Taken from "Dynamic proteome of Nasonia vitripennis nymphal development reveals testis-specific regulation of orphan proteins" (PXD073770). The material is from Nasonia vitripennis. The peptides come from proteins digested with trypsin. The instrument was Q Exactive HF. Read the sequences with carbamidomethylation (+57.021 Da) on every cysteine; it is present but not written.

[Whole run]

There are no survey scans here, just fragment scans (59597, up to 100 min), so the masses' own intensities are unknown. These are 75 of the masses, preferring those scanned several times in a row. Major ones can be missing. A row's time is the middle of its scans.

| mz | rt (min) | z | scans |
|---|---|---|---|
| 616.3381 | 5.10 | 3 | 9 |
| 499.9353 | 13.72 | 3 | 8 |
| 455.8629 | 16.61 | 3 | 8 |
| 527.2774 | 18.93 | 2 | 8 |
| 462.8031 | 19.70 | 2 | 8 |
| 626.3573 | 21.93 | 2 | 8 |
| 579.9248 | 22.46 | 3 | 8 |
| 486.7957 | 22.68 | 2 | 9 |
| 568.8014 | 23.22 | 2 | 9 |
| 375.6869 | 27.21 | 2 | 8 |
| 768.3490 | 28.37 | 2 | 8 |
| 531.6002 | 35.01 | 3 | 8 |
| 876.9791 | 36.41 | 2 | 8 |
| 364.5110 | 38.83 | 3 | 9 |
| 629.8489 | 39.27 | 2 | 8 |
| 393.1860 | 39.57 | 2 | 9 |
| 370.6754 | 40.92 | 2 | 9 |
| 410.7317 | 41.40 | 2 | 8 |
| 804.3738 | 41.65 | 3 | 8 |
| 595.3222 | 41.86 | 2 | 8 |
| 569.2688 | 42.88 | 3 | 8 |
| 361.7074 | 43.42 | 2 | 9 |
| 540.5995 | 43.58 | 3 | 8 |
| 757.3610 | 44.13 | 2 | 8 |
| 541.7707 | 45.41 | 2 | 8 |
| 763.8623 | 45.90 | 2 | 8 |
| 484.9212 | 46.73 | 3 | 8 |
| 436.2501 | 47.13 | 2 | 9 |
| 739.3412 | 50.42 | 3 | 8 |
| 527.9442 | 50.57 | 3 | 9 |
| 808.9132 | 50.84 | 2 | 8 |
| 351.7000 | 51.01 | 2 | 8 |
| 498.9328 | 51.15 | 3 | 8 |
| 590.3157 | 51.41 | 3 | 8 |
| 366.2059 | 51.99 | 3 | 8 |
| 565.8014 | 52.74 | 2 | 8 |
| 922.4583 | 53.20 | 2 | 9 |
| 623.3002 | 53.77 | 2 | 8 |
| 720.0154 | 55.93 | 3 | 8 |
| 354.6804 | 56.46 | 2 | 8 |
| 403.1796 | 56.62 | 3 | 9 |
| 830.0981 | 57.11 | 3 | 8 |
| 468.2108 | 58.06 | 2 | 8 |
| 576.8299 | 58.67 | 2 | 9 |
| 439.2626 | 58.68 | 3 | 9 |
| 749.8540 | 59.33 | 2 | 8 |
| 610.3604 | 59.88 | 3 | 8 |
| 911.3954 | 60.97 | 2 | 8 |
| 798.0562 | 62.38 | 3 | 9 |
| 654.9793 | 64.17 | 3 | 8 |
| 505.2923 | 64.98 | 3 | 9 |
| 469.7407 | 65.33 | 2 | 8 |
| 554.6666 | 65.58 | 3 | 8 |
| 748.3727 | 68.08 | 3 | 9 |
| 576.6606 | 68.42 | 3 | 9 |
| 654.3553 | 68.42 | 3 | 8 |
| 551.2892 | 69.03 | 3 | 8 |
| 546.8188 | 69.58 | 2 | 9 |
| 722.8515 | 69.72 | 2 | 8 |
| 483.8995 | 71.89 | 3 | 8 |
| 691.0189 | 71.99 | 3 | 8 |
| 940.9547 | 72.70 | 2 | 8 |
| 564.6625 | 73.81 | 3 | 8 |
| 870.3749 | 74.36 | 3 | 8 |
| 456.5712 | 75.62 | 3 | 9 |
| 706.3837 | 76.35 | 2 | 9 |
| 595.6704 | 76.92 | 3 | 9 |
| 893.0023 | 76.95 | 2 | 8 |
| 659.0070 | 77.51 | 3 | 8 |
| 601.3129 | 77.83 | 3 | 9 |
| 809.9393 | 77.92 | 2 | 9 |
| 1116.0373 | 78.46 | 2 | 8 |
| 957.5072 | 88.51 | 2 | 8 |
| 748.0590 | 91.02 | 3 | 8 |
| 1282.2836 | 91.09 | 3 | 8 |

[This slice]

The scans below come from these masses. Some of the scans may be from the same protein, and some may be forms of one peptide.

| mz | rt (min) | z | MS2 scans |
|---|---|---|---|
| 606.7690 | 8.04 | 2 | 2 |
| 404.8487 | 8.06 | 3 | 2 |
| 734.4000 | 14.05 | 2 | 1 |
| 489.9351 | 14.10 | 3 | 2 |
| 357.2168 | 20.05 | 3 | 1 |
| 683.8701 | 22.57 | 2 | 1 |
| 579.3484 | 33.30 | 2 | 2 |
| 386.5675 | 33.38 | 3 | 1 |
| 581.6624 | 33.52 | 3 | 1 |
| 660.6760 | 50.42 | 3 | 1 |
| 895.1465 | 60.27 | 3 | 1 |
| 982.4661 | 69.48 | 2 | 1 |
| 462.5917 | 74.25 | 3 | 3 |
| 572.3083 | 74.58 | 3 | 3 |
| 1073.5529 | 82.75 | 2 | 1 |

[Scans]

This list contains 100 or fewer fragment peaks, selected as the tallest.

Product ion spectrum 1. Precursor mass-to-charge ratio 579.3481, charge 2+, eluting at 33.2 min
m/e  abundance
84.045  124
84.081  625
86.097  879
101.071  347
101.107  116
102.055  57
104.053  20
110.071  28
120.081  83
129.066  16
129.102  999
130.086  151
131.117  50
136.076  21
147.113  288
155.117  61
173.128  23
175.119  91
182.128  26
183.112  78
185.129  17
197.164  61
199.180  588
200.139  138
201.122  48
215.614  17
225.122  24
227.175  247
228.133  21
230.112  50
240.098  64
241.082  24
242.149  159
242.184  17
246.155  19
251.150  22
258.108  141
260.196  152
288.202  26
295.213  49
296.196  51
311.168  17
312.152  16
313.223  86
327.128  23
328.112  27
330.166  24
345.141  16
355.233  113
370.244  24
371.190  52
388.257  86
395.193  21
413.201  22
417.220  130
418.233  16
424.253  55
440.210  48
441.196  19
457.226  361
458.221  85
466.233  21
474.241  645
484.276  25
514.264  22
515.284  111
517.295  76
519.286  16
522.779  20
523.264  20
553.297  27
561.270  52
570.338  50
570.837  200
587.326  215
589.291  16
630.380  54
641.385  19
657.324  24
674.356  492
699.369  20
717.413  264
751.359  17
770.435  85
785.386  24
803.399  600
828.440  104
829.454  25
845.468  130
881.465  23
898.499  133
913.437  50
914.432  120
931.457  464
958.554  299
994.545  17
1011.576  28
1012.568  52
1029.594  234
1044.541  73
Identified fragments:
| m/z | ion |
|---|---|
| 129.102 | y1-H2O |
| 86.097 | immonium L/I |
| 84.081 | immonium K-NH3 |
| 101.071 | immonium Q |
| 958.554 | y8 |
| 147.113 | y1 |
| 717.413 | y6 |
| 1029.594 | y9 |
| 570.837 | p-NH3(2+) |
| 260.196 | y2 |
| 130.086 | y1-NH3 |
| 200.139 | b2 |
| 898.499 | b8 |
| 845.468 | y7 |
| 84.045 | immonium E-H2O |
| 101.107 | a1 |
| 828.440 | y7-NH3 |
| 388.257 | y3 |
| 313.223 | b3 |
| 770.435 | b7 |
| 458.221 | QSLE internal |
| 183.112 | b2-NH3 |
| 517.295 | y4 |
| 102.055 | immonium E |
| 424.253 | b4-NH3 |
| 630.380 | y5 |
| 371.190 | LEQ internal |
| 1012.568 | y9-NH3 |
| 296.196 | b3-NH3 |
| 570.338 | p-H2O(2+) |
| 295.213 | b3-H2O |
| 1011.576 | b9 |
| 182.128 | b2-H2O |
| 370.244 | y3-H2O |
| 330.166 | SLE internal |
| 881.465 | b8-NH3 |
| 994.545 | b9-NH3 |
| 242.184 | y2-H2O |
| 312.152 | SLE-H2O internal |
Assignment: KALQSLEQLK
Match confidence: near certain, 99%
Other candidates: -
Source protein: 40S ribosomal protein S19a (100113728, A0A7M7G3M2)
Apparently also in the isolation window: ILQESLGGNAR (2+), giving y1 175.119, b2 227.175, y2 246.155, b3 355.233, y4 417.220, y5 474.241, b4 484.276, y6 587.326, y7 674.356, y8 803.399, y9 931.457, y10 1044.541

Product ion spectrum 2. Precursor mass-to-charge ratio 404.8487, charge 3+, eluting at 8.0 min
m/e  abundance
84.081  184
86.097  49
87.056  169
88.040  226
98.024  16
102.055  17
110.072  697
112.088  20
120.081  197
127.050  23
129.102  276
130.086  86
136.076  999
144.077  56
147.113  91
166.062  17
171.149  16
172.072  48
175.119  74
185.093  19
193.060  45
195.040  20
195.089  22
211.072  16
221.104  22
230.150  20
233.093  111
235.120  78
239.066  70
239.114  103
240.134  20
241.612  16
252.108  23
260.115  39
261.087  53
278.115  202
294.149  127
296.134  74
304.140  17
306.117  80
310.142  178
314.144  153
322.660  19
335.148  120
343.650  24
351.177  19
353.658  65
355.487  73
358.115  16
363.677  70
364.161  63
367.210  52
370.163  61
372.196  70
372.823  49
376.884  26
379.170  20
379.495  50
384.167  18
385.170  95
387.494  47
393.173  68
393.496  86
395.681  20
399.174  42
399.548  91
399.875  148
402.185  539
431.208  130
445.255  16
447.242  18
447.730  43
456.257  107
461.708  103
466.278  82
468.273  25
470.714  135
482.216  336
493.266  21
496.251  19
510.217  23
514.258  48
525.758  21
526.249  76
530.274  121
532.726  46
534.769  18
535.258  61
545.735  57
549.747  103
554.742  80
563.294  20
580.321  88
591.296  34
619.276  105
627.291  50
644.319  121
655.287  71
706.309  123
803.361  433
Identified fragments:
| m/z | ion |
|---|---|
| 110.072 | immonium H |
| 402.185 | y6(2+) |
| 803.361 | y6 |
| 482.216 | y3 |
| 120.081 | immonium F |
| 310.142 | y4(2+) |
| 87.056 | a1 |
| 314.144 | y7(3+) |
| 470.714 | y7(2+) |
| 706.309 | y5 |
| 335.148 | y2 |
| 619.276 | y4 |
| 461.708 | y7-H2O(2+) |
| 549.747 | y9(2+) |
| 296.134 | GTH internal |
| 175.119 | y1 |
| 353.658 | y5(2+) |
| 144.077 | a2 |
| 172.072 | b2 |
| 399.174 | p-NH3(3+) |
| 112.088 | immonium R-NH3 |
| 241.612 | y3(2+) |
Assignment: NGTHPSHFCR
Match confidence: near certain, 99%
Other candidates: -
Source protein: 40S ribosomal protein S19a (100113728, A0A7M7G3M2)

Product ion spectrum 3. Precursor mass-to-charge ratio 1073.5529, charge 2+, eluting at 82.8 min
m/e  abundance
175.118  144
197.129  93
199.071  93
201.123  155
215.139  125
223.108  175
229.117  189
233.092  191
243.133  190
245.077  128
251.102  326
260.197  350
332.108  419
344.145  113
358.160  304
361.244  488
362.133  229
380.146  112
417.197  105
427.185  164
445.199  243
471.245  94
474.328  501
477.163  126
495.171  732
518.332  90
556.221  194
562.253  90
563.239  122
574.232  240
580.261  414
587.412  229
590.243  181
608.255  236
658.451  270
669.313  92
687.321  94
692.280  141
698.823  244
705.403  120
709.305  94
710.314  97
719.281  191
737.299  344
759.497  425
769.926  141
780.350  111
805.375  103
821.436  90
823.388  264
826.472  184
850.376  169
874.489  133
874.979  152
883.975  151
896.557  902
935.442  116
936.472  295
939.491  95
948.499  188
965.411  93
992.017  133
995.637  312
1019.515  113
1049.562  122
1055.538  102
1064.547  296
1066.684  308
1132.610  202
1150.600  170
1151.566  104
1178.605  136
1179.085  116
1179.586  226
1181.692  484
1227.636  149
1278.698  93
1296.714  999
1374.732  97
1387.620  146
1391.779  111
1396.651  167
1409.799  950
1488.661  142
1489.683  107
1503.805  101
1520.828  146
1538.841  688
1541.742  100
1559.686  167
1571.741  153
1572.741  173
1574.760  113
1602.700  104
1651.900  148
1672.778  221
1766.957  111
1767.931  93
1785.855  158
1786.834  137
Identified fragments:
| m/z | ion |
|---|---|
| 1296.714 | y12 |
| 1409.799 | y13 |
| 896.557 | y8 |
| 495.171 | b4 |
| 1538.841 | y14 |
| 474.328 | y4 |
| 361.244 | y3 |
| 1181.692 | y11 |
| 759.497 | y7 |
| 332.108 | SED internal |
| 580.261 | a5 |
| 260.197 | y2 |
| 737.299 | b6 |
| 251.102 | b2 |
| 358.160 | EDL internal |
| 1064.547 | p-H2O(2+) |
| 658.451 | y6 |
| 608.255 | b5 |
| 587.412 | y5 |
| 362.133 | b3-H2O |
| 1672.778 | b15 |
| 233.092 | b2-H2O |
| 719.281 | b6-H2O |
| 243.133 | LE internal |
| 229.117 | DL internal |
| 948.499 | y17(2+) |
| 826.472 | y15(2+) |
| 590.243 | b5-H2O |
| 223.108 | a2 |
| 850.376 | b7 |
| 1559.686 | b14 |
| 1785.855 | b16 |
| 201.123 | DL-CO internal |
| 874.979 | y16-H2O(2+) |
| 883.975 | y16(2+) |
| 1520.828 | y14-H2O |
| 1488.661 | b13 |
| 769.926 | y14(2+) |
| 992.017 | y18(2+) |
| 245.077 | ED internal |
| 477.163 | b4-H2O |
| 215.139 | LT internal |
| 705.403 | y13(2+) |
| 344.145 | LDD internal |
| 380.146 | b3 |
| 1391.779 | y13-H2O |
| 780.350 | b14(2+) |
| 1766.957 | y16 |
| 939.491 | y17-H2O(2+) |
| 471.245 | DLEL internal |
| 709.305 | a6 |
| 197.129 | LT-H2O internal |
| 1278.698 | y12-H2O |
| 965.411 | b8 |
Assignment: YSEDLELDDAVHTAILTLK
Match confidence: near certain, 99%
Other candidates: -
Source protein: Proteasome subunit alpha type (100115262, A0A7M7G9N9)

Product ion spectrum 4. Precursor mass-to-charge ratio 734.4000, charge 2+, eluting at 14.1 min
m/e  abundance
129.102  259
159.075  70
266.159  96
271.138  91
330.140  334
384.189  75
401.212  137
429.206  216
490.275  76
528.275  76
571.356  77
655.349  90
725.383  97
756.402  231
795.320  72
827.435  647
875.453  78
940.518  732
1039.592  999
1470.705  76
Identified fragments:
| m/z | ion |
|---|---|
| 1039.592 | y9 |
| 940.518 | y8 |
| 827.435 | y7 |
| 330.140 | b4 |
| 129.102 | y1-H2O |
| 756.402 | y6 |
| 429.206 | b5 |
| 401.212 | a5 |
| 266.159 | y2-H2O |
| 271.138 | NGV internal |
| 655.349 | y5 |
| 528.275 | b6 |
| 159.075 | b2 |
Assignment: ASNGVVLATENKHK
Match confidence: near certain, 99%
Other candidates: -
Source protein: Proteasome subunit alpha type (100115262, A0A7M7G9N9)

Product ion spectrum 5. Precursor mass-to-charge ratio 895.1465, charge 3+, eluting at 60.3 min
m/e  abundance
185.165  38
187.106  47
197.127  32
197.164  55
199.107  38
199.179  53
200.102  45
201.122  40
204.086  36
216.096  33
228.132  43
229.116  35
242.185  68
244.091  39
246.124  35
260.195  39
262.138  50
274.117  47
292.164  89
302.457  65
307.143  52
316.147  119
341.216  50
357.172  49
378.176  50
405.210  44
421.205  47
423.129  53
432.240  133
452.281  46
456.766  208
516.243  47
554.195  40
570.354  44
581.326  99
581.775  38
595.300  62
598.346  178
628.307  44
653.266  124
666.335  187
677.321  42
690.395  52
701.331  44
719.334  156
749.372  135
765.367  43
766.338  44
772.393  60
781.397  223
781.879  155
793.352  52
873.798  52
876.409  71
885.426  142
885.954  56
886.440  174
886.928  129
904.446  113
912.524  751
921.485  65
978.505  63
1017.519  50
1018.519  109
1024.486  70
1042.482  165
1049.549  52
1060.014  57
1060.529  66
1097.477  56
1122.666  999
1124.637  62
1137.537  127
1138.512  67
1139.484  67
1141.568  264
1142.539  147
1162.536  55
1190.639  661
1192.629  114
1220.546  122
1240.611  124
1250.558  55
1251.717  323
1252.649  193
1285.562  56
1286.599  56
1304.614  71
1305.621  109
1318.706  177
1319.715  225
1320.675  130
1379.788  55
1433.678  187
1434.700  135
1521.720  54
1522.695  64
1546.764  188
Identified fragments:
| m/z | ion |
|---|---|
| 1122.666 | y10 |
| 912.524 | y8 |
| 1251.717 | y11 |
| 1141.568 | b9 |
| 781.397 | b12(2+) |
| 456.766 | y8(2+) |
| 1042.482 | b8 |
| 1305.621 | b10+i |
| 1304.614 | b10 |
| 1024.486 | b8-H2O |
| 978.505 | b8-CH4SO |
| 772.393 | b12-H2O(2+) |
| 1286.599 | b10-H2O |
| 1379.788 | y12 |
| 690.395 | y12(2+) |
| 341.216 | QLV internal |
| 421.205 | YKE internal |
| 229.116 | b4-H2O(2+) |
Assignment: KM[Oxidation]AQQYYLVYKEPIPTAQLVQR
Match confidence: very likely, 90%
Other candidates: -
Source protein: Proteasome subunit alpha type (100115262, A0A7M7G9N9)

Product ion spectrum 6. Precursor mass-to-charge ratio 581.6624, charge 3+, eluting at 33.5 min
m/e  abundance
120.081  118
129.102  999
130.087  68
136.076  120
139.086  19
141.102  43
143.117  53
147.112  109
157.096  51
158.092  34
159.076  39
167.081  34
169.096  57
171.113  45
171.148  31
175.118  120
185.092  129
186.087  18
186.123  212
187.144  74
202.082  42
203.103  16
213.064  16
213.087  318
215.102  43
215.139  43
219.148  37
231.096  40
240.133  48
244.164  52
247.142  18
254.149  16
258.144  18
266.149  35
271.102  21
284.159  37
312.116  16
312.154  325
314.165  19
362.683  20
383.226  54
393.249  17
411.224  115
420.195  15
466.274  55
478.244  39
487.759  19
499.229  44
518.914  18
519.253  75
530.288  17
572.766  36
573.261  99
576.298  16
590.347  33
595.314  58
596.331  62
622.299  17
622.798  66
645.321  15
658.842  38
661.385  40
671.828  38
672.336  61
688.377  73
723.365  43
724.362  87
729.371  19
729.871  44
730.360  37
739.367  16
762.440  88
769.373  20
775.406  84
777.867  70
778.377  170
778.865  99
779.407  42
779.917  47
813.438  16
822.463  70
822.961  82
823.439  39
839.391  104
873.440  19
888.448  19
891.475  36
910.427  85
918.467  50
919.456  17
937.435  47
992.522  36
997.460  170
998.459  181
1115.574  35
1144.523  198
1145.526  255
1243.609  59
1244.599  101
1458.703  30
Identified fragments:
| m/z | ion |
|---|---|
| 129.102 | y1-H2O |
| 185.092 | b2 |
| 120.081 | immonium F |
| 147.112 | y1 |
| 822.961 | y14(2+)+i |
| 822.463 | y14(2+) |
| 130.087 | y1-NH3 |
| 157.096 | a2 |
| 284.159 | b3 |
| 266.149 | b3-H2O |
| 1115.574 | y9 |
| 167.081 | b2-H2O |
| 393.249 | y3 |
Assignment: PSVTLKDVDQHKFVK selected as M+2
Match confidence: likely, 70%
Other candidates: -
Source protein: 40S ribosomal protein S19a (100113728, A0A7M7G3M2), if the peptide is right

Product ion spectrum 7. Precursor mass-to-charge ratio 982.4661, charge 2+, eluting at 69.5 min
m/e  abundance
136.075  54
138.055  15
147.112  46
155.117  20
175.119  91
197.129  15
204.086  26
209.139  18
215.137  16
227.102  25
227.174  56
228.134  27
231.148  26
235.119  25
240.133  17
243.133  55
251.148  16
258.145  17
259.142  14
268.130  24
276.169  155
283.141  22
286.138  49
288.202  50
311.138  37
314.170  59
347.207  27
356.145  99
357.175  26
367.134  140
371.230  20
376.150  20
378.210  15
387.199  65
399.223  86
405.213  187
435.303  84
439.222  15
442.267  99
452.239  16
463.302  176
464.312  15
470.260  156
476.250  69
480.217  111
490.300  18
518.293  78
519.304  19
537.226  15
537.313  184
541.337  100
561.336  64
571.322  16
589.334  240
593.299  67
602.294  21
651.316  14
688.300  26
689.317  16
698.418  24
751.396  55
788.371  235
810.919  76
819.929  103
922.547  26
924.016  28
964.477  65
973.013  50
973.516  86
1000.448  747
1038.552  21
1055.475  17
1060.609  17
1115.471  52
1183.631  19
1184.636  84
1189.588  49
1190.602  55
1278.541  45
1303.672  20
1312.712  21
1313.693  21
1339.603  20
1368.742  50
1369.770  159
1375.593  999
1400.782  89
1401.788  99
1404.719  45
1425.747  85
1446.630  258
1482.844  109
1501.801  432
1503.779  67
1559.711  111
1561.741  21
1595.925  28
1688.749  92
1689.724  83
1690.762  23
Identified fragments:
| m/z | ion |
|---|---|
| 1375.593 | y10 |
| 1000.448 | y7 |
| 1446.630 | y11 |
| 589.334 | b5 |
| 788.371 | y5 |
| 405.213 | b3 |
| 276.169 | b2 |
| 1559.711 | y12 |
| 442.267 | KELA internal |
| 1688.749 | b13 |
| 175.119 | y1 |
| 518.293 | b4 |
| 964.477 | b8 |
| 387.199 | b3-H2O |
| 561.336 | a5 |
| 314.170 | ELA internal |
| 243.133 | EL internal |
| 136.075 | immonium Y |
| 1115.471 | y8 |
| 1278.541 | y9 |
| 688.300 | y10(2+) |
| 602.294 | y4 |
| 371.230 | KEL internal |
| 376.150 | PYD internal |
| 490.300 | a4 |
| 258.145 | KE internal |
| 240.133 | KE-H2O internal |
| 571.322 | b5-H2O |
| 215.137 | EL-CO internal |
| 259.142 | b2-NH3 |
Assignment: FKELAPYDPDWYYTR
Match confidence: near certain, 99%
Other candidates: -
Source protein: 40S ribosomal protein S19a (100113728, A0A7M7G3M2)

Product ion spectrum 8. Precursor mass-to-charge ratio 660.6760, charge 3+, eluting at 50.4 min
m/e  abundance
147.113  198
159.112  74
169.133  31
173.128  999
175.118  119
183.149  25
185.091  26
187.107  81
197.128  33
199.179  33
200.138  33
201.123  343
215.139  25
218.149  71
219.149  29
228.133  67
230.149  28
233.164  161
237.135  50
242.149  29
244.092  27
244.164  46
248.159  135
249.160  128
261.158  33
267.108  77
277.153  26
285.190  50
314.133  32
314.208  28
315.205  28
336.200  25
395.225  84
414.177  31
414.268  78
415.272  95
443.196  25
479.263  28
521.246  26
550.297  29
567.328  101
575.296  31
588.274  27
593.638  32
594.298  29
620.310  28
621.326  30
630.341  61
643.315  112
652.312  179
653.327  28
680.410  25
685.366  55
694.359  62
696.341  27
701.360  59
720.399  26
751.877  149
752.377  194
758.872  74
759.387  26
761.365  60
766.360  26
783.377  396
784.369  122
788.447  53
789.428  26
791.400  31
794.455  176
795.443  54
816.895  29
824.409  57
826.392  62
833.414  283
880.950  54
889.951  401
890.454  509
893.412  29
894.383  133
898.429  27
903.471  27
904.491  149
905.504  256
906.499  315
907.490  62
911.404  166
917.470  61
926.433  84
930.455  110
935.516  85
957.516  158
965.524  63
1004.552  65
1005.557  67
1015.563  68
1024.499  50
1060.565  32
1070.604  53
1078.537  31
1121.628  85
Identified fragments:
| m/z | ion |
|---|---|
| 173.128 | a2 |
| 890.454 | y15(2+)+i |
| 889.951 | y15(2+) |
| 201.123 | b2 |
| 833.414 | y14(2+) |
| 147.113 | y1 |
| 752.377 | y13(2+)+i |
| 751.877 | y13(2+) |
| 248.159 | y2 |
| 1121.628 | y10 |
| 935.516 | y8 |
| 414.268 | VSKV internal |
| 694.359 | y12(2+) |
| 824.409 | y14-H2O(2+) |
| 685.366 | y12-H2O(2+) |
| 880.950 | y15-H2O(2+) |
| 593.638 | y15(3+) |
| 621.326 | y5 |
| 314.208 | b3 |
| 230.149 | y2-H2O |
| 720.399 | y6 |
Assignment: SILYDEHSVSKVEMITK selected as M+1
Match confidence: near certain, 99%
Other candidates: -
Source protein: Proteasome subunit alpha type (100115262, A0A7M7G9N9)

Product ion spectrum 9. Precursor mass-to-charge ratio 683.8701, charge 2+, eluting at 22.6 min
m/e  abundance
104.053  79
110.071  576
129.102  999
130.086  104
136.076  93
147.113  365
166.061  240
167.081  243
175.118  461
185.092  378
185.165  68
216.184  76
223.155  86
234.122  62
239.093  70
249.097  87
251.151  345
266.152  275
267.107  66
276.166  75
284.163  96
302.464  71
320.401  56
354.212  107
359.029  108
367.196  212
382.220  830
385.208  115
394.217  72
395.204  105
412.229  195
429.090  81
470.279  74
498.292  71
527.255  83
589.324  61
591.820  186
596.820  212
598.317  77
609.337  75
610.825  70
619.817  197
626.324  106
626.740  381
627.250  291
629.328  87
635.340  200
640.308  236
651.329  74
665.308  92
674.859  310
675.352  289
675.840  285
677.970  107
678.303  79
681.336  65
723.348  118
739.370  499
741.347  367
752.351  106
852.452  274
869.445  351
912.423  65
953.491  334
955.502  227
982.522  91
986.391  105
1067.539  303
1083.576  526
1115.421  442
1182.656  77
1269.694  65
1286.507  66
Identified fragments:
| m/z | ion |
|---|---|
| 129.102 | y1-H2O |
| 110.071 | immonium H |
| 1083.576 | b10 |
| 185.092 | b2 |
| 741.347 | y6 |
| 147.113 | y1 |
| 869.445 | y7 |
| 674.859 | p-H2O(2+) |
| 675.352 | p-NH3(2+) |
| 266.152 | b3-H2O |
| 167.081 | b2-H2O |
| 955.502 | b9 |
| 367.196 | b4-H2O |
| 635.340 | y11(2+) |
| 412.229 | y3 |
| 591.820 | y10(2+) |
| 723.348 | y6-H2O |
| 385.208 | b4 |
| 626.324 | y5 |
| 395.204 | y3-NH3 |
| 130.086 | y1-NH3 |
| 284.163 | b3 |
| 982.522 | y8 |
| 527.255 | y4 |
| 1182.656 | y10 |
| 394.217 | y3-H2O |
| 498.292 | b5 |
| 610.825 | b11(2+) |
| 1269.694 | y11 |
Assignment: PSVTLKDVDQHK
Match confidence: near certain, 99%
Other candidates: -
Source protein: 40S ribosomal protein S19a (100113728, A0A7M7G3M2)
Apparently also in the isolation window: GDKNTIVTSYNR (2+), giving y1 175.118, b6 629.328, y5 640.308, y6 739.370, y7 852.452, y9 1067.539

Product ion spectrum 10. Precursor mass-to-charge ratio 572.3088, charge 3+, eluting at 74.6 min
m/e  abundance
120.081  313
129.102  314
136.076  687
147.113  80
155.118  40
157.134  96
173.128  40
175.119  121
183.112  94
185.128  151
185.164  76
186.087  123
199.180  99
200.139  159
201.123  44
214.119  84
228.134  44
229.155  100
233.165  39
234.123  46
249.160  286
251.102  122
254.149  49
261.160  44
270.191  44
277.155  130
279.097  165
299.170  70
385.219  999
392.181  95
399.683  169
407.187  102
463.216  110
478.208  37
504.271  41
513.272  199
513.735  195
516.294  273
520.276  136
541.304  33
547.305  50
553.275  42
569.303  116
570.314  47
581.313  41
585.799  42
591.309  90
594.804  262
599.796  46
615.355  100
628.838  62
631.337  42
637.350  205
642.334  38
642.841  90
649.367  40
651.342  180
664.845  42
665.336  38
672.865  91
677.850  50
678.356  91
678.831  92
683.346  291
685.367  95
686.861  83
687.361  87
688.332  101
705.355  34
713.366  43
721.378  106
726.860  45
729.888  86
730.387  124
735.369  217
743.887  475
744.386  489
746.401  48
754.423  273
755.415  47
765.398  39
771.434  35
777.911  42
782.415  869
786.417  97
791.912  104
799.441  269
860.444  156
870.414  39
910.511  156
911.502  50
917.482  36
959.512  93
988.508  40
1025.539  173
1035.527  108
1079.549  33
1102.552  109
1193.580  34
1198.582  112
Identified fragments:
| m/z | ion |
|---|---|
| 385.219 | b3 |
| 782.415 | b7 |
| 136.076 | immonium Y |
| 744.386 | b13(2+)+i |
| 743.887 | b13(2+) |
| 683.346 | b6 |
| 249.160 | YL-CO internal |
| 754.423 | a7 |
| 594.804 | b10(2+) |
| 735.369 | b13-NH3(2+) |
| 513.272 | b9(2+) |
| 651.342 | b11(2+) |
| 1025.539 | b9 |
| 279.097 | DY internal |
| 200.139 | NI-CO internal |
| 910.511 | b8 |
| 185.128 | LA internal |
| 520.276 | y14(3+) |
| 277.155 | YL internal |
| 186.087 | AN internal |
| 251.102 | DY-CO internal |
| 569.303 | b5 |
| 463.216 | DYLA internal |
| 791.912 | b14-NH3(2+) |
| 229.155 | y2 |
| 157.134 | LA-CO internal |
| 392.181 | DYL internal |
| 678.356 | b12-NH3(2+) |
| 687.361 | b12(2+)+i |
| 214.119 | NV internal |
| 686.861 | b12(2+) |
| 299.170 | LAN internal |
| 270.191 | b2 |
| 228.134 | NI internal |
| 585.799 | b10-H2O(2+) |
| 504.271 | b9-H2O(2+) |
| 642.334 | b11-H2O(2+) |
| 665.336 | b6-H2O |
Assignment: RLDPSNVKDYLANIP
Match confidence: near certain, 99%
Other candidates: -
Source protein: Proteasome subunit alpha type (100115262, A0A7M7G9N9)

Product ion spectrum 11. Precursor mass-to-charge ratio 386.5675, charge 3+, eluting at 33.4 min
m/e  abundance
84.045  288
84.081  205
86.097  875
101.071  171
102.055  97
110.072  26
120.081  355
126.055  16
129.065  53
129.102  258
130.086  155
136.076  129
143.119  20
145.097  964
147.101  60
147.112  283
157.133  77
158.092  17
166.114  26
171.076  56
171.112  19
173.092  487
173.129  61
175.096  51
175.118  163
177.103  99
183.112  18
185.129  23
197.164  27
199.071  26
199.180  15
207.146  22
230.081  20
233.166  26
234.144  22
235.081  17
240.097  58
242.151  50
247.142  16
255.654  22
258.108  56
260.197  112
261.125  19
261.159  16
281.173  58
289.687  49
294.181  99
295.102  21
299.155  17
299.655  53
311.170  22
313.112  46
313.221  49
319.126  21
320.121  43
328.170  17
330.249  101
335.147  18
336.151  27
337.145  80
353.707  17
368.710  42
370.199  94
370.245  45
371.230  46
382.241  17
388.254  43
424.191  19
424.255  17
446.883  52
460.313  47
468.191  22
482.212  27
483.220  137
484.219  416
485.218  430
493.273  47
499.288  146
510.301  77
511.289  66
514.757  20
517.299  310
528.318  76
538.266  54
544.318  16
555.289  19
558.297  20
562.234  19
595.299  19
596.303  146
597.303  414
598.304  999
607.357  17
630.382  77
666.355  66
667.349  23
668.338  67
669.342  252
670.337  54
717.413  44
The same neutral mass as scan 1, at another charge and at about the same time. Shared peaks include that scan's b3, y1, y2, y3, y4, y5 and y6.
Identified fragments:
| m/z | ion |
|---|---|
| 86.097 | immonium L/I |
| 517.299 | y4 |
| 84.045 | immonium E-H2O |
| 147.112 | y1 |
| 129.102 | y1-H2O |
| 84.081 | immonium K-NH3 |
| 101.071 | immonium Q |
| 130.086 | y1-NH3 |
| 499.288 | y4-H2O |
| 260.197 | y2 |
| 102.055 | immonium E |
| 630.382 | y5 |
| 510.301 | b5-H2O |
| 528.318 | b5 |
| 511.289 | b5-NH3 |
| 313.221 | b3 |
| 371.230 | y3-NH3 |
| 370.245 | y3-H2O |
| 717.413 | y6 |
| 388.254 | y3 |
| 255.654 | b5-H2O(2+) |
| 183.112 | b2-NH3 |
| 424.255 | b4-NH3 |
Assignment: KALQSLEQLK
Match confidence: near certain, 99%
Other candidates: -
Source protein: 40S ribosomal protein S19a (100113728, A0A7M7G3M2)

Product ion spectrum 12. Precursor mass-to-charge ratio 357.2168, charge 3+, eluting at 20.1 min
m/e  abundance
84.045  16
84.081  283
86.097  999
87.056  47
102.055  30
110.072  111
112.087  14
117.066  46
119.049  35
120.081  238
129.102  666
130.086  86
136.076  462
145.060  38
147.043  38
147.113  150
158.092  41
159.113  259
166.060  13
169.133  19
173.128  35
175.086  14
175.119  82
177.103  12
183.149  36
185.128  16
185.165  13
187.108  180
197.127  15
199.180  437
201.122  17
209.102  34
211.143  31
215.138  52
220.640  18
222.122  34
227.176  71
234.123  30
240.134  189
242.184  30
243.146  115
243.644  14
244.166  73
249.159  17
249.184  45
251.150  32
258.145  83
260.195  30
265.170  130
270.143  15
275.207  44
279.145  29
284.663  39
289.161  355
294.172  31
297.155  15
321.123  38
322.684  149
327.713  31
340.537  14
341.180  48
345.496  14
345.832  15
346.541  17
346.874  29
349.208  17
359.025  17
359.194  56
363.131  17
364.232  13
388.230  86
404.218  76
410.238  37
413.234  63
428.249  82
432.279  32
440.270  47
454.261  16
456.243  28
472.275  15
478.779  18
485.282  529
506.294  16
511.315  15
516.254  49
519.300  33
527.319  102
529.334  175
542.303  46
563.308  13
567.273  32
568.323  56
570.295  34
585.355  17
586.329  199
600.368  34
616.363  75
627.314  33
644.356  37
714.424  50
Identified fragments:
| m/z | ion |
|---|---|
| 86.097 | immonium L/I |
| 485.282 | y5 |
| 199.180 | a2 |
| 289.161 | y3 |
| 84.081 | immonium K-NH3 |
| 586.329 | y6 |
| 243.146 | y5(2+) |
| 388.230 | y4 |
| 175.119 | y1 |
| 227.176 | b2 |
| 413.234 | y8-H2O(2+) |
| 568.323 | y6-H2O |
| 359.194 | EKT internal |
| 714.424 | y7 |
| 341.180 | EKT-H2O internal |
| 158.092 | y1-NH3 |
| 284.663 | y6-H2O(2+) |
| 102.055 | immonium E |
| 456.243 | EKTP internal |
| 478.779 | y9(2+) |
| 585.355 | b5 |
| 84.045 | immonium E-H2O |
| 472.275 | IEKT internal |
| 112.087 | immonium R-NH3 |
Assignment: LIEKTPVGGR
Match confidence: near certain, 99%
Other candidates: -
Source protein: 40S ribosomal protein S19a (100113728, A0A7M7G3M2)

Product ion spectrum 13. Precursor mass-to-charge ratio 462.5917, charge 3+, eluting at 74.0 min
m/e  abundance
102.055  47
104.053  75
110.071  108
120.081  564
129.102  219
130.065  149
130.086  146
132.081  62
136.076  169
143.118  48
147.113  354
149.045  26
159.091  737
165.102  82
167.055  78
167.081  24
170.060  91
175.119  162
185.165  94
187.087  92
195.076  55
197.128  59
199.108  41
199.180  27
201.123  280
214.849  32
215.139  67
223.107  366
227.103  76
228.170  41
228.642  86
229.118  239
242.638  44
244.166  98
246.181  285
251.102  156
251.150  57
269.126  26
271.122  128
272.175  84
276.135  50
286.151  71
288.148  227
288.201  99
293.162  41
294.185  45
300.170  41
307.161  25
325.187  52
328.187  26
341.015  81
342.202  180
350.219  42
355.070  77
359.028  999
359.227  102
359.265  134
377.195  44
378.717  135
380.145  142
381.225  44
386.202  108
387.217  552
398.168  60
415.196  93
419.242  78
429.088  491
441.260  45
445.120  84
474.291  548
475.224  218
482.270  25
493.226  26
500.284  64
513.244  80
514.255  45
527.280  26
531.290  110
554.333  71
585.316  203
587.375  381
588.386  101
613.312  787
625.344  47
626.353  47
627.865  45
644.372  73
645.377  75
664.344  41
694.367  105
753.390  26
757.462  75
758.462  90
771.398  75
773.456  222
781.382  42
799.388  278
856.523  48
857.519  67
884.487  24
Identified fragments:
| m/z | ion |
|---|---|
| 613.312 | b5 |
| 159.091 | immonium W |
| 387.217 | b3 |
| 474.291 | y4 |
| 587.375 | y5 |
| 147.113 | y1 |
| 246.181 | y2 |
| 799.388 | b6 |
| 288.148 | b2 |
| 773.456 | y6 |
| 129.102 | y1-H2O |
| 585.316 | a5 |
| 342.202 | IDI internal |
| 130.086 | y1-NH3 |
| 378.717 | y6-NH3(2+) |
| 359.265 | y3 |
| 271.122 | b2-NH3 |
| 415.196 | WID internal |
| 228.642 | y4-H2O(2+) |
| 104.053 | immonium M |
| 771.398 | a6 |
| 500.284 | y8(2+) |
| 102.055 | immonium E |
| 514.255 | b8(2+) |
| 627.865 | y10(2+) |
| 242.638 | b4(2+) |
| 781.382 | b6-H2O |
| 228.170 | y2-H2O |
| 328.187 | DIV internal |
| 307.161 | b5(2+) |
| 482.270 | RVPE internal |
| 884.487 | y7-H2O |
Assignment: MRVPEWIDIVK
Match confidence: near certain, 99%
Other candidates: -
Source protein: 40S ribosomal protein S19a (100113728, A0A7M7G3M2)
Apparently also in the isolation window: FQLHVLLNELR (3+), giving y1 175.119, b2 276.135, y2 288.201, y4 531.290, b5 625.344, y5 644.372, y7 856.523

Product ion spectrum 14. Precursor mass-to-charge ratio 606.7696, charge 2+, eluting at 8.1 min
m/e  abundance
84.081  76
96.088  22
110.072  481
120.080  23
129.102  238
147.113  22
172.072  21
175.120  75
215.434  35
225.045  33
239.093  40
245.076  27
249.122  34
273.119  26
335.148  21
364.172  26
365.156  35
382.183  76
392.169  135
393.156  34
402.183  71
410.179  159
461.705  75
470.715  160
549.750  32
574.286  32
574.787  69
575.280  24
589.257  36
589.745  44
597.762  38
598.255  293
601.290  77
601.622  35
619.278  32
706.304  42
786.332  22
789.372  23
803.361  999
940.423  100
The same neutral mass as scan 2, in a different charge state and at about the same time. Recurring here: scan 2's y1, y2, y4, y5, y6, y6(2+), y7(2+) and y9(2+).
Identified fragments:
| m/z | ion |
|---|---|
| 803.361 | y6 |
| 110.072 | immonium H |
| 598.255 | p-NH3(2+) |
| 470.715 | y7(2+) |
| 410.179 | b4 |
| 392.169 | b4-H2O |
| 940.423 | y7 |
| 382.183 | a4 |
| 461.705 | y7-H2O(2+) |
| 175.120 | y1 |
| 402.183 | y6(2+) |
| 706.304 | y5 |
| 597.762 | p-H2O(2+) |
| 393.156 | b4-NH3 |
| 549.750 | y9(2+) |
| 619.278 | y4 |
| 273.119 | b3 |
| 120.080 | immonium F |
| 786.332 | y6-NH3 |
| 335.148 | y2 |
| 172.072 | b2 |
Assignment: NGTHPSHFCR
Match confidence: near certain, 99%
Other candidates: -
Source protein: 40S ribosomal protein S19a (100113728, A0A7M7G3M2)

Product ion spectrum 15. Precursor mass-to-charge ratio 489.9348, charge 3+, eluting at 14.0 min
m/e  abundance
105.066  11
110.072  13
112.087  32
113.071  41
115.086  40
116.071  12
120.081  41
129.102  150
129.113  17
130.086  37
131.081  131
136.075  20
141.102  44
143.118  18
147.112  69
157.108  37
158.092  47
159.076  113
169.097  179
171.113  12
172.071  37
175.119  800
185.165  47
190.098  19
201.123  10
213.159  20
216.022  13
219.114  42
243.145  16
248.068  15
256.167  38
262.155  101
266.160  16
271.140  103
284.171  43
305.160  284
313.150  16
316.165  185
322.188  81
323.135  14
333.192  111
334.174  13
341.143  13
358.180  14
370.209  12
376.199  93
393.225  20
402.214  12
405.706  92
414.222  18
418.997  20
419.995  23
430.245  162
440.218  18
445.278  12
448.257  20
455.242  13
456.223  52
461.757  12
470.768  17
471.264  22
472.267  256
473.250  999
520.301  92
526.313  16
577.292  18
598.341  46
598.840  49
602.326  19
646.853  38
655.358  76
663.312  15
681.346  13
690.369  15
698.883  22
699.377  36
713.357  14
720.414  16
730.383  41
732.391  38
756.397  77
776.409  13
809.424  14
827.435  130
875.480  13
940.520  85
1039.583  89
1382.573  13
The same neutral mass as scan 4, at another charge and at about the same time. Shared peaks include scan 4's b2, y5, y6, y7, y8 and y9.
Identified fragments:
| m/z | ion |
|---|---|
| 129.102 | y1-H2O |
| 131.081 | a2 |
| 827.435 | y7 |
| 159.076 | b2 |
| 271.140 | NGV internal |
| 520.301 | y9(2+) |
| 405.706 | y7-NH3(2+) |
| 1039.583 | y9 |
| 940.520 | y8 |
| 756.397 | y6 |
| 655.358 | y5 |
| 147.112 | y1 |
| 598.840 | y11(2+)+i |
| 598.341 | y11(2+) |
| 284.171 | y2 |
| 256.167 | GVV internal |
| 646.853 | y12-NH3(2+) |
| 130.086 | y1-NH3 |
| 698.883 | y13(2+) |
| 414.222 | y7(2+) |
| 470.768 | y8(2+) |
| 526.313 | y4 |
| 266.160 | y2-H2O |
| 690.369 | y13-NH3(2+) |
| 809.424 | y7-H2O |
| 110.072 | immonium H |
| 461.757 | y8-H2O(2+) |
| 370.209 | NGVV internal |
Assignment: ASNGVVLATENKHK
Match confidence: near certain, 99%
Other candidates: -
Source protein: Proteasome subunit alpha type (100115262, A0A7M7G9N9)

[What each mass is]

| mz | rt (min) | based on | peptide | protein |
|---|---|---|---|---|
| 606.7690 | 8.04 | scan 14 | NGTHPSHFCR | 40S ribosomal protein S19a (A0A7M7G3M2) |
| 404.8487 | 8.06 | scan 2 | NGTHPSHFCR | 40S ribosomal protein S19a (A0A7M7G3M2) |
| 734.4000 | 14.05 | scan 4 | ASNGVVLATENKHK | Proteasome subunit alpha type (A0A7M7G9N9) |
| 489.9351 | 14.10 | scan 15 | ASNGVVLATENKHK | Proteasome subunit alpha type (A0A7M7G9N9) |
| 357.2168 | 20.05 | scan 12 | LIEKTPVGGR | 40S ribosomal protein S19a (A0A7M7G3M2) |
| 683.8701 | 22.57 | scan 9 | PSVTLKDVDQHK | 40S ribosomal protein S19a (A0A7M7G3M2) |
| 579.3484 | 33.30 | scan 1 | KALQSLEQLK | 40S ribosomal protein S19a (A0A7M7G3M2) |
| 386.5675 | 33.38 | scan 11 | KALQSLEQLK | 40S ribosomal protein S19a (A0A7M7G3M2) |
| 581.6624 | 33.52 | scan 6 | PSVTLKDVDQHKFVK selected as M+2 (uncertain) | 40S ribosomal protein S19a (A0A7M7G3M2), if the peptide is right |
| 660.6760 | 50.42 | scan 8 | SILYDEHSVSKVEMITK selected as M+1 | Proteasome subunit alpha type (A0A7M7G9N9) |
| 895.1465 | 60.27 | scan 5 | KM[Oxidation]AQQYYLVYKEPIPTAQLVQR | Proteasome subunit alpha type (A0A7M7G9N9) |
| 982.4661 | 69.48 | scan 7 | FKELAPYDPDWYYTR | 40S ribosomal protein S19a (A0A7M7G3M2) |
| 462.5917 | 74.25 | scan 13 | MRVPEWIDIVK | 40S ribosomal protein S19a (A0A7M7G3M2) |
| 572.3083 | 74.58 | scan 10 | RLDPSNVKDYLANIP | Proteasome subunit alpha type (A0A7M7G9N9) |
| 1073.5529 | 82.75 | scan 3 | YSEDLELDDAVHTAILTLK | Proteasome subunit alpha type (A0A7M7G9N9) |

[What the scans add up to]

- Scans 1, 2, 7, 9, 11, 12, 13 and 14: 6 peptides of 40S ribosomal protein S19a (100113728, A0A7M7G3M2). These scans cover residues 2-13, 28-38, 42-56, 85-94 and 102-121 of its 154 residues. Scan 6 may belong here too.
- Scans 3, 4, 5, 8, 10 and 15: 5 peptides of Proteasome subunit alpha type (100115262, A0A7M7G9N9). These scans cover residues 40-70, 92-113, 178-196 and 220-234 of its 234 residues.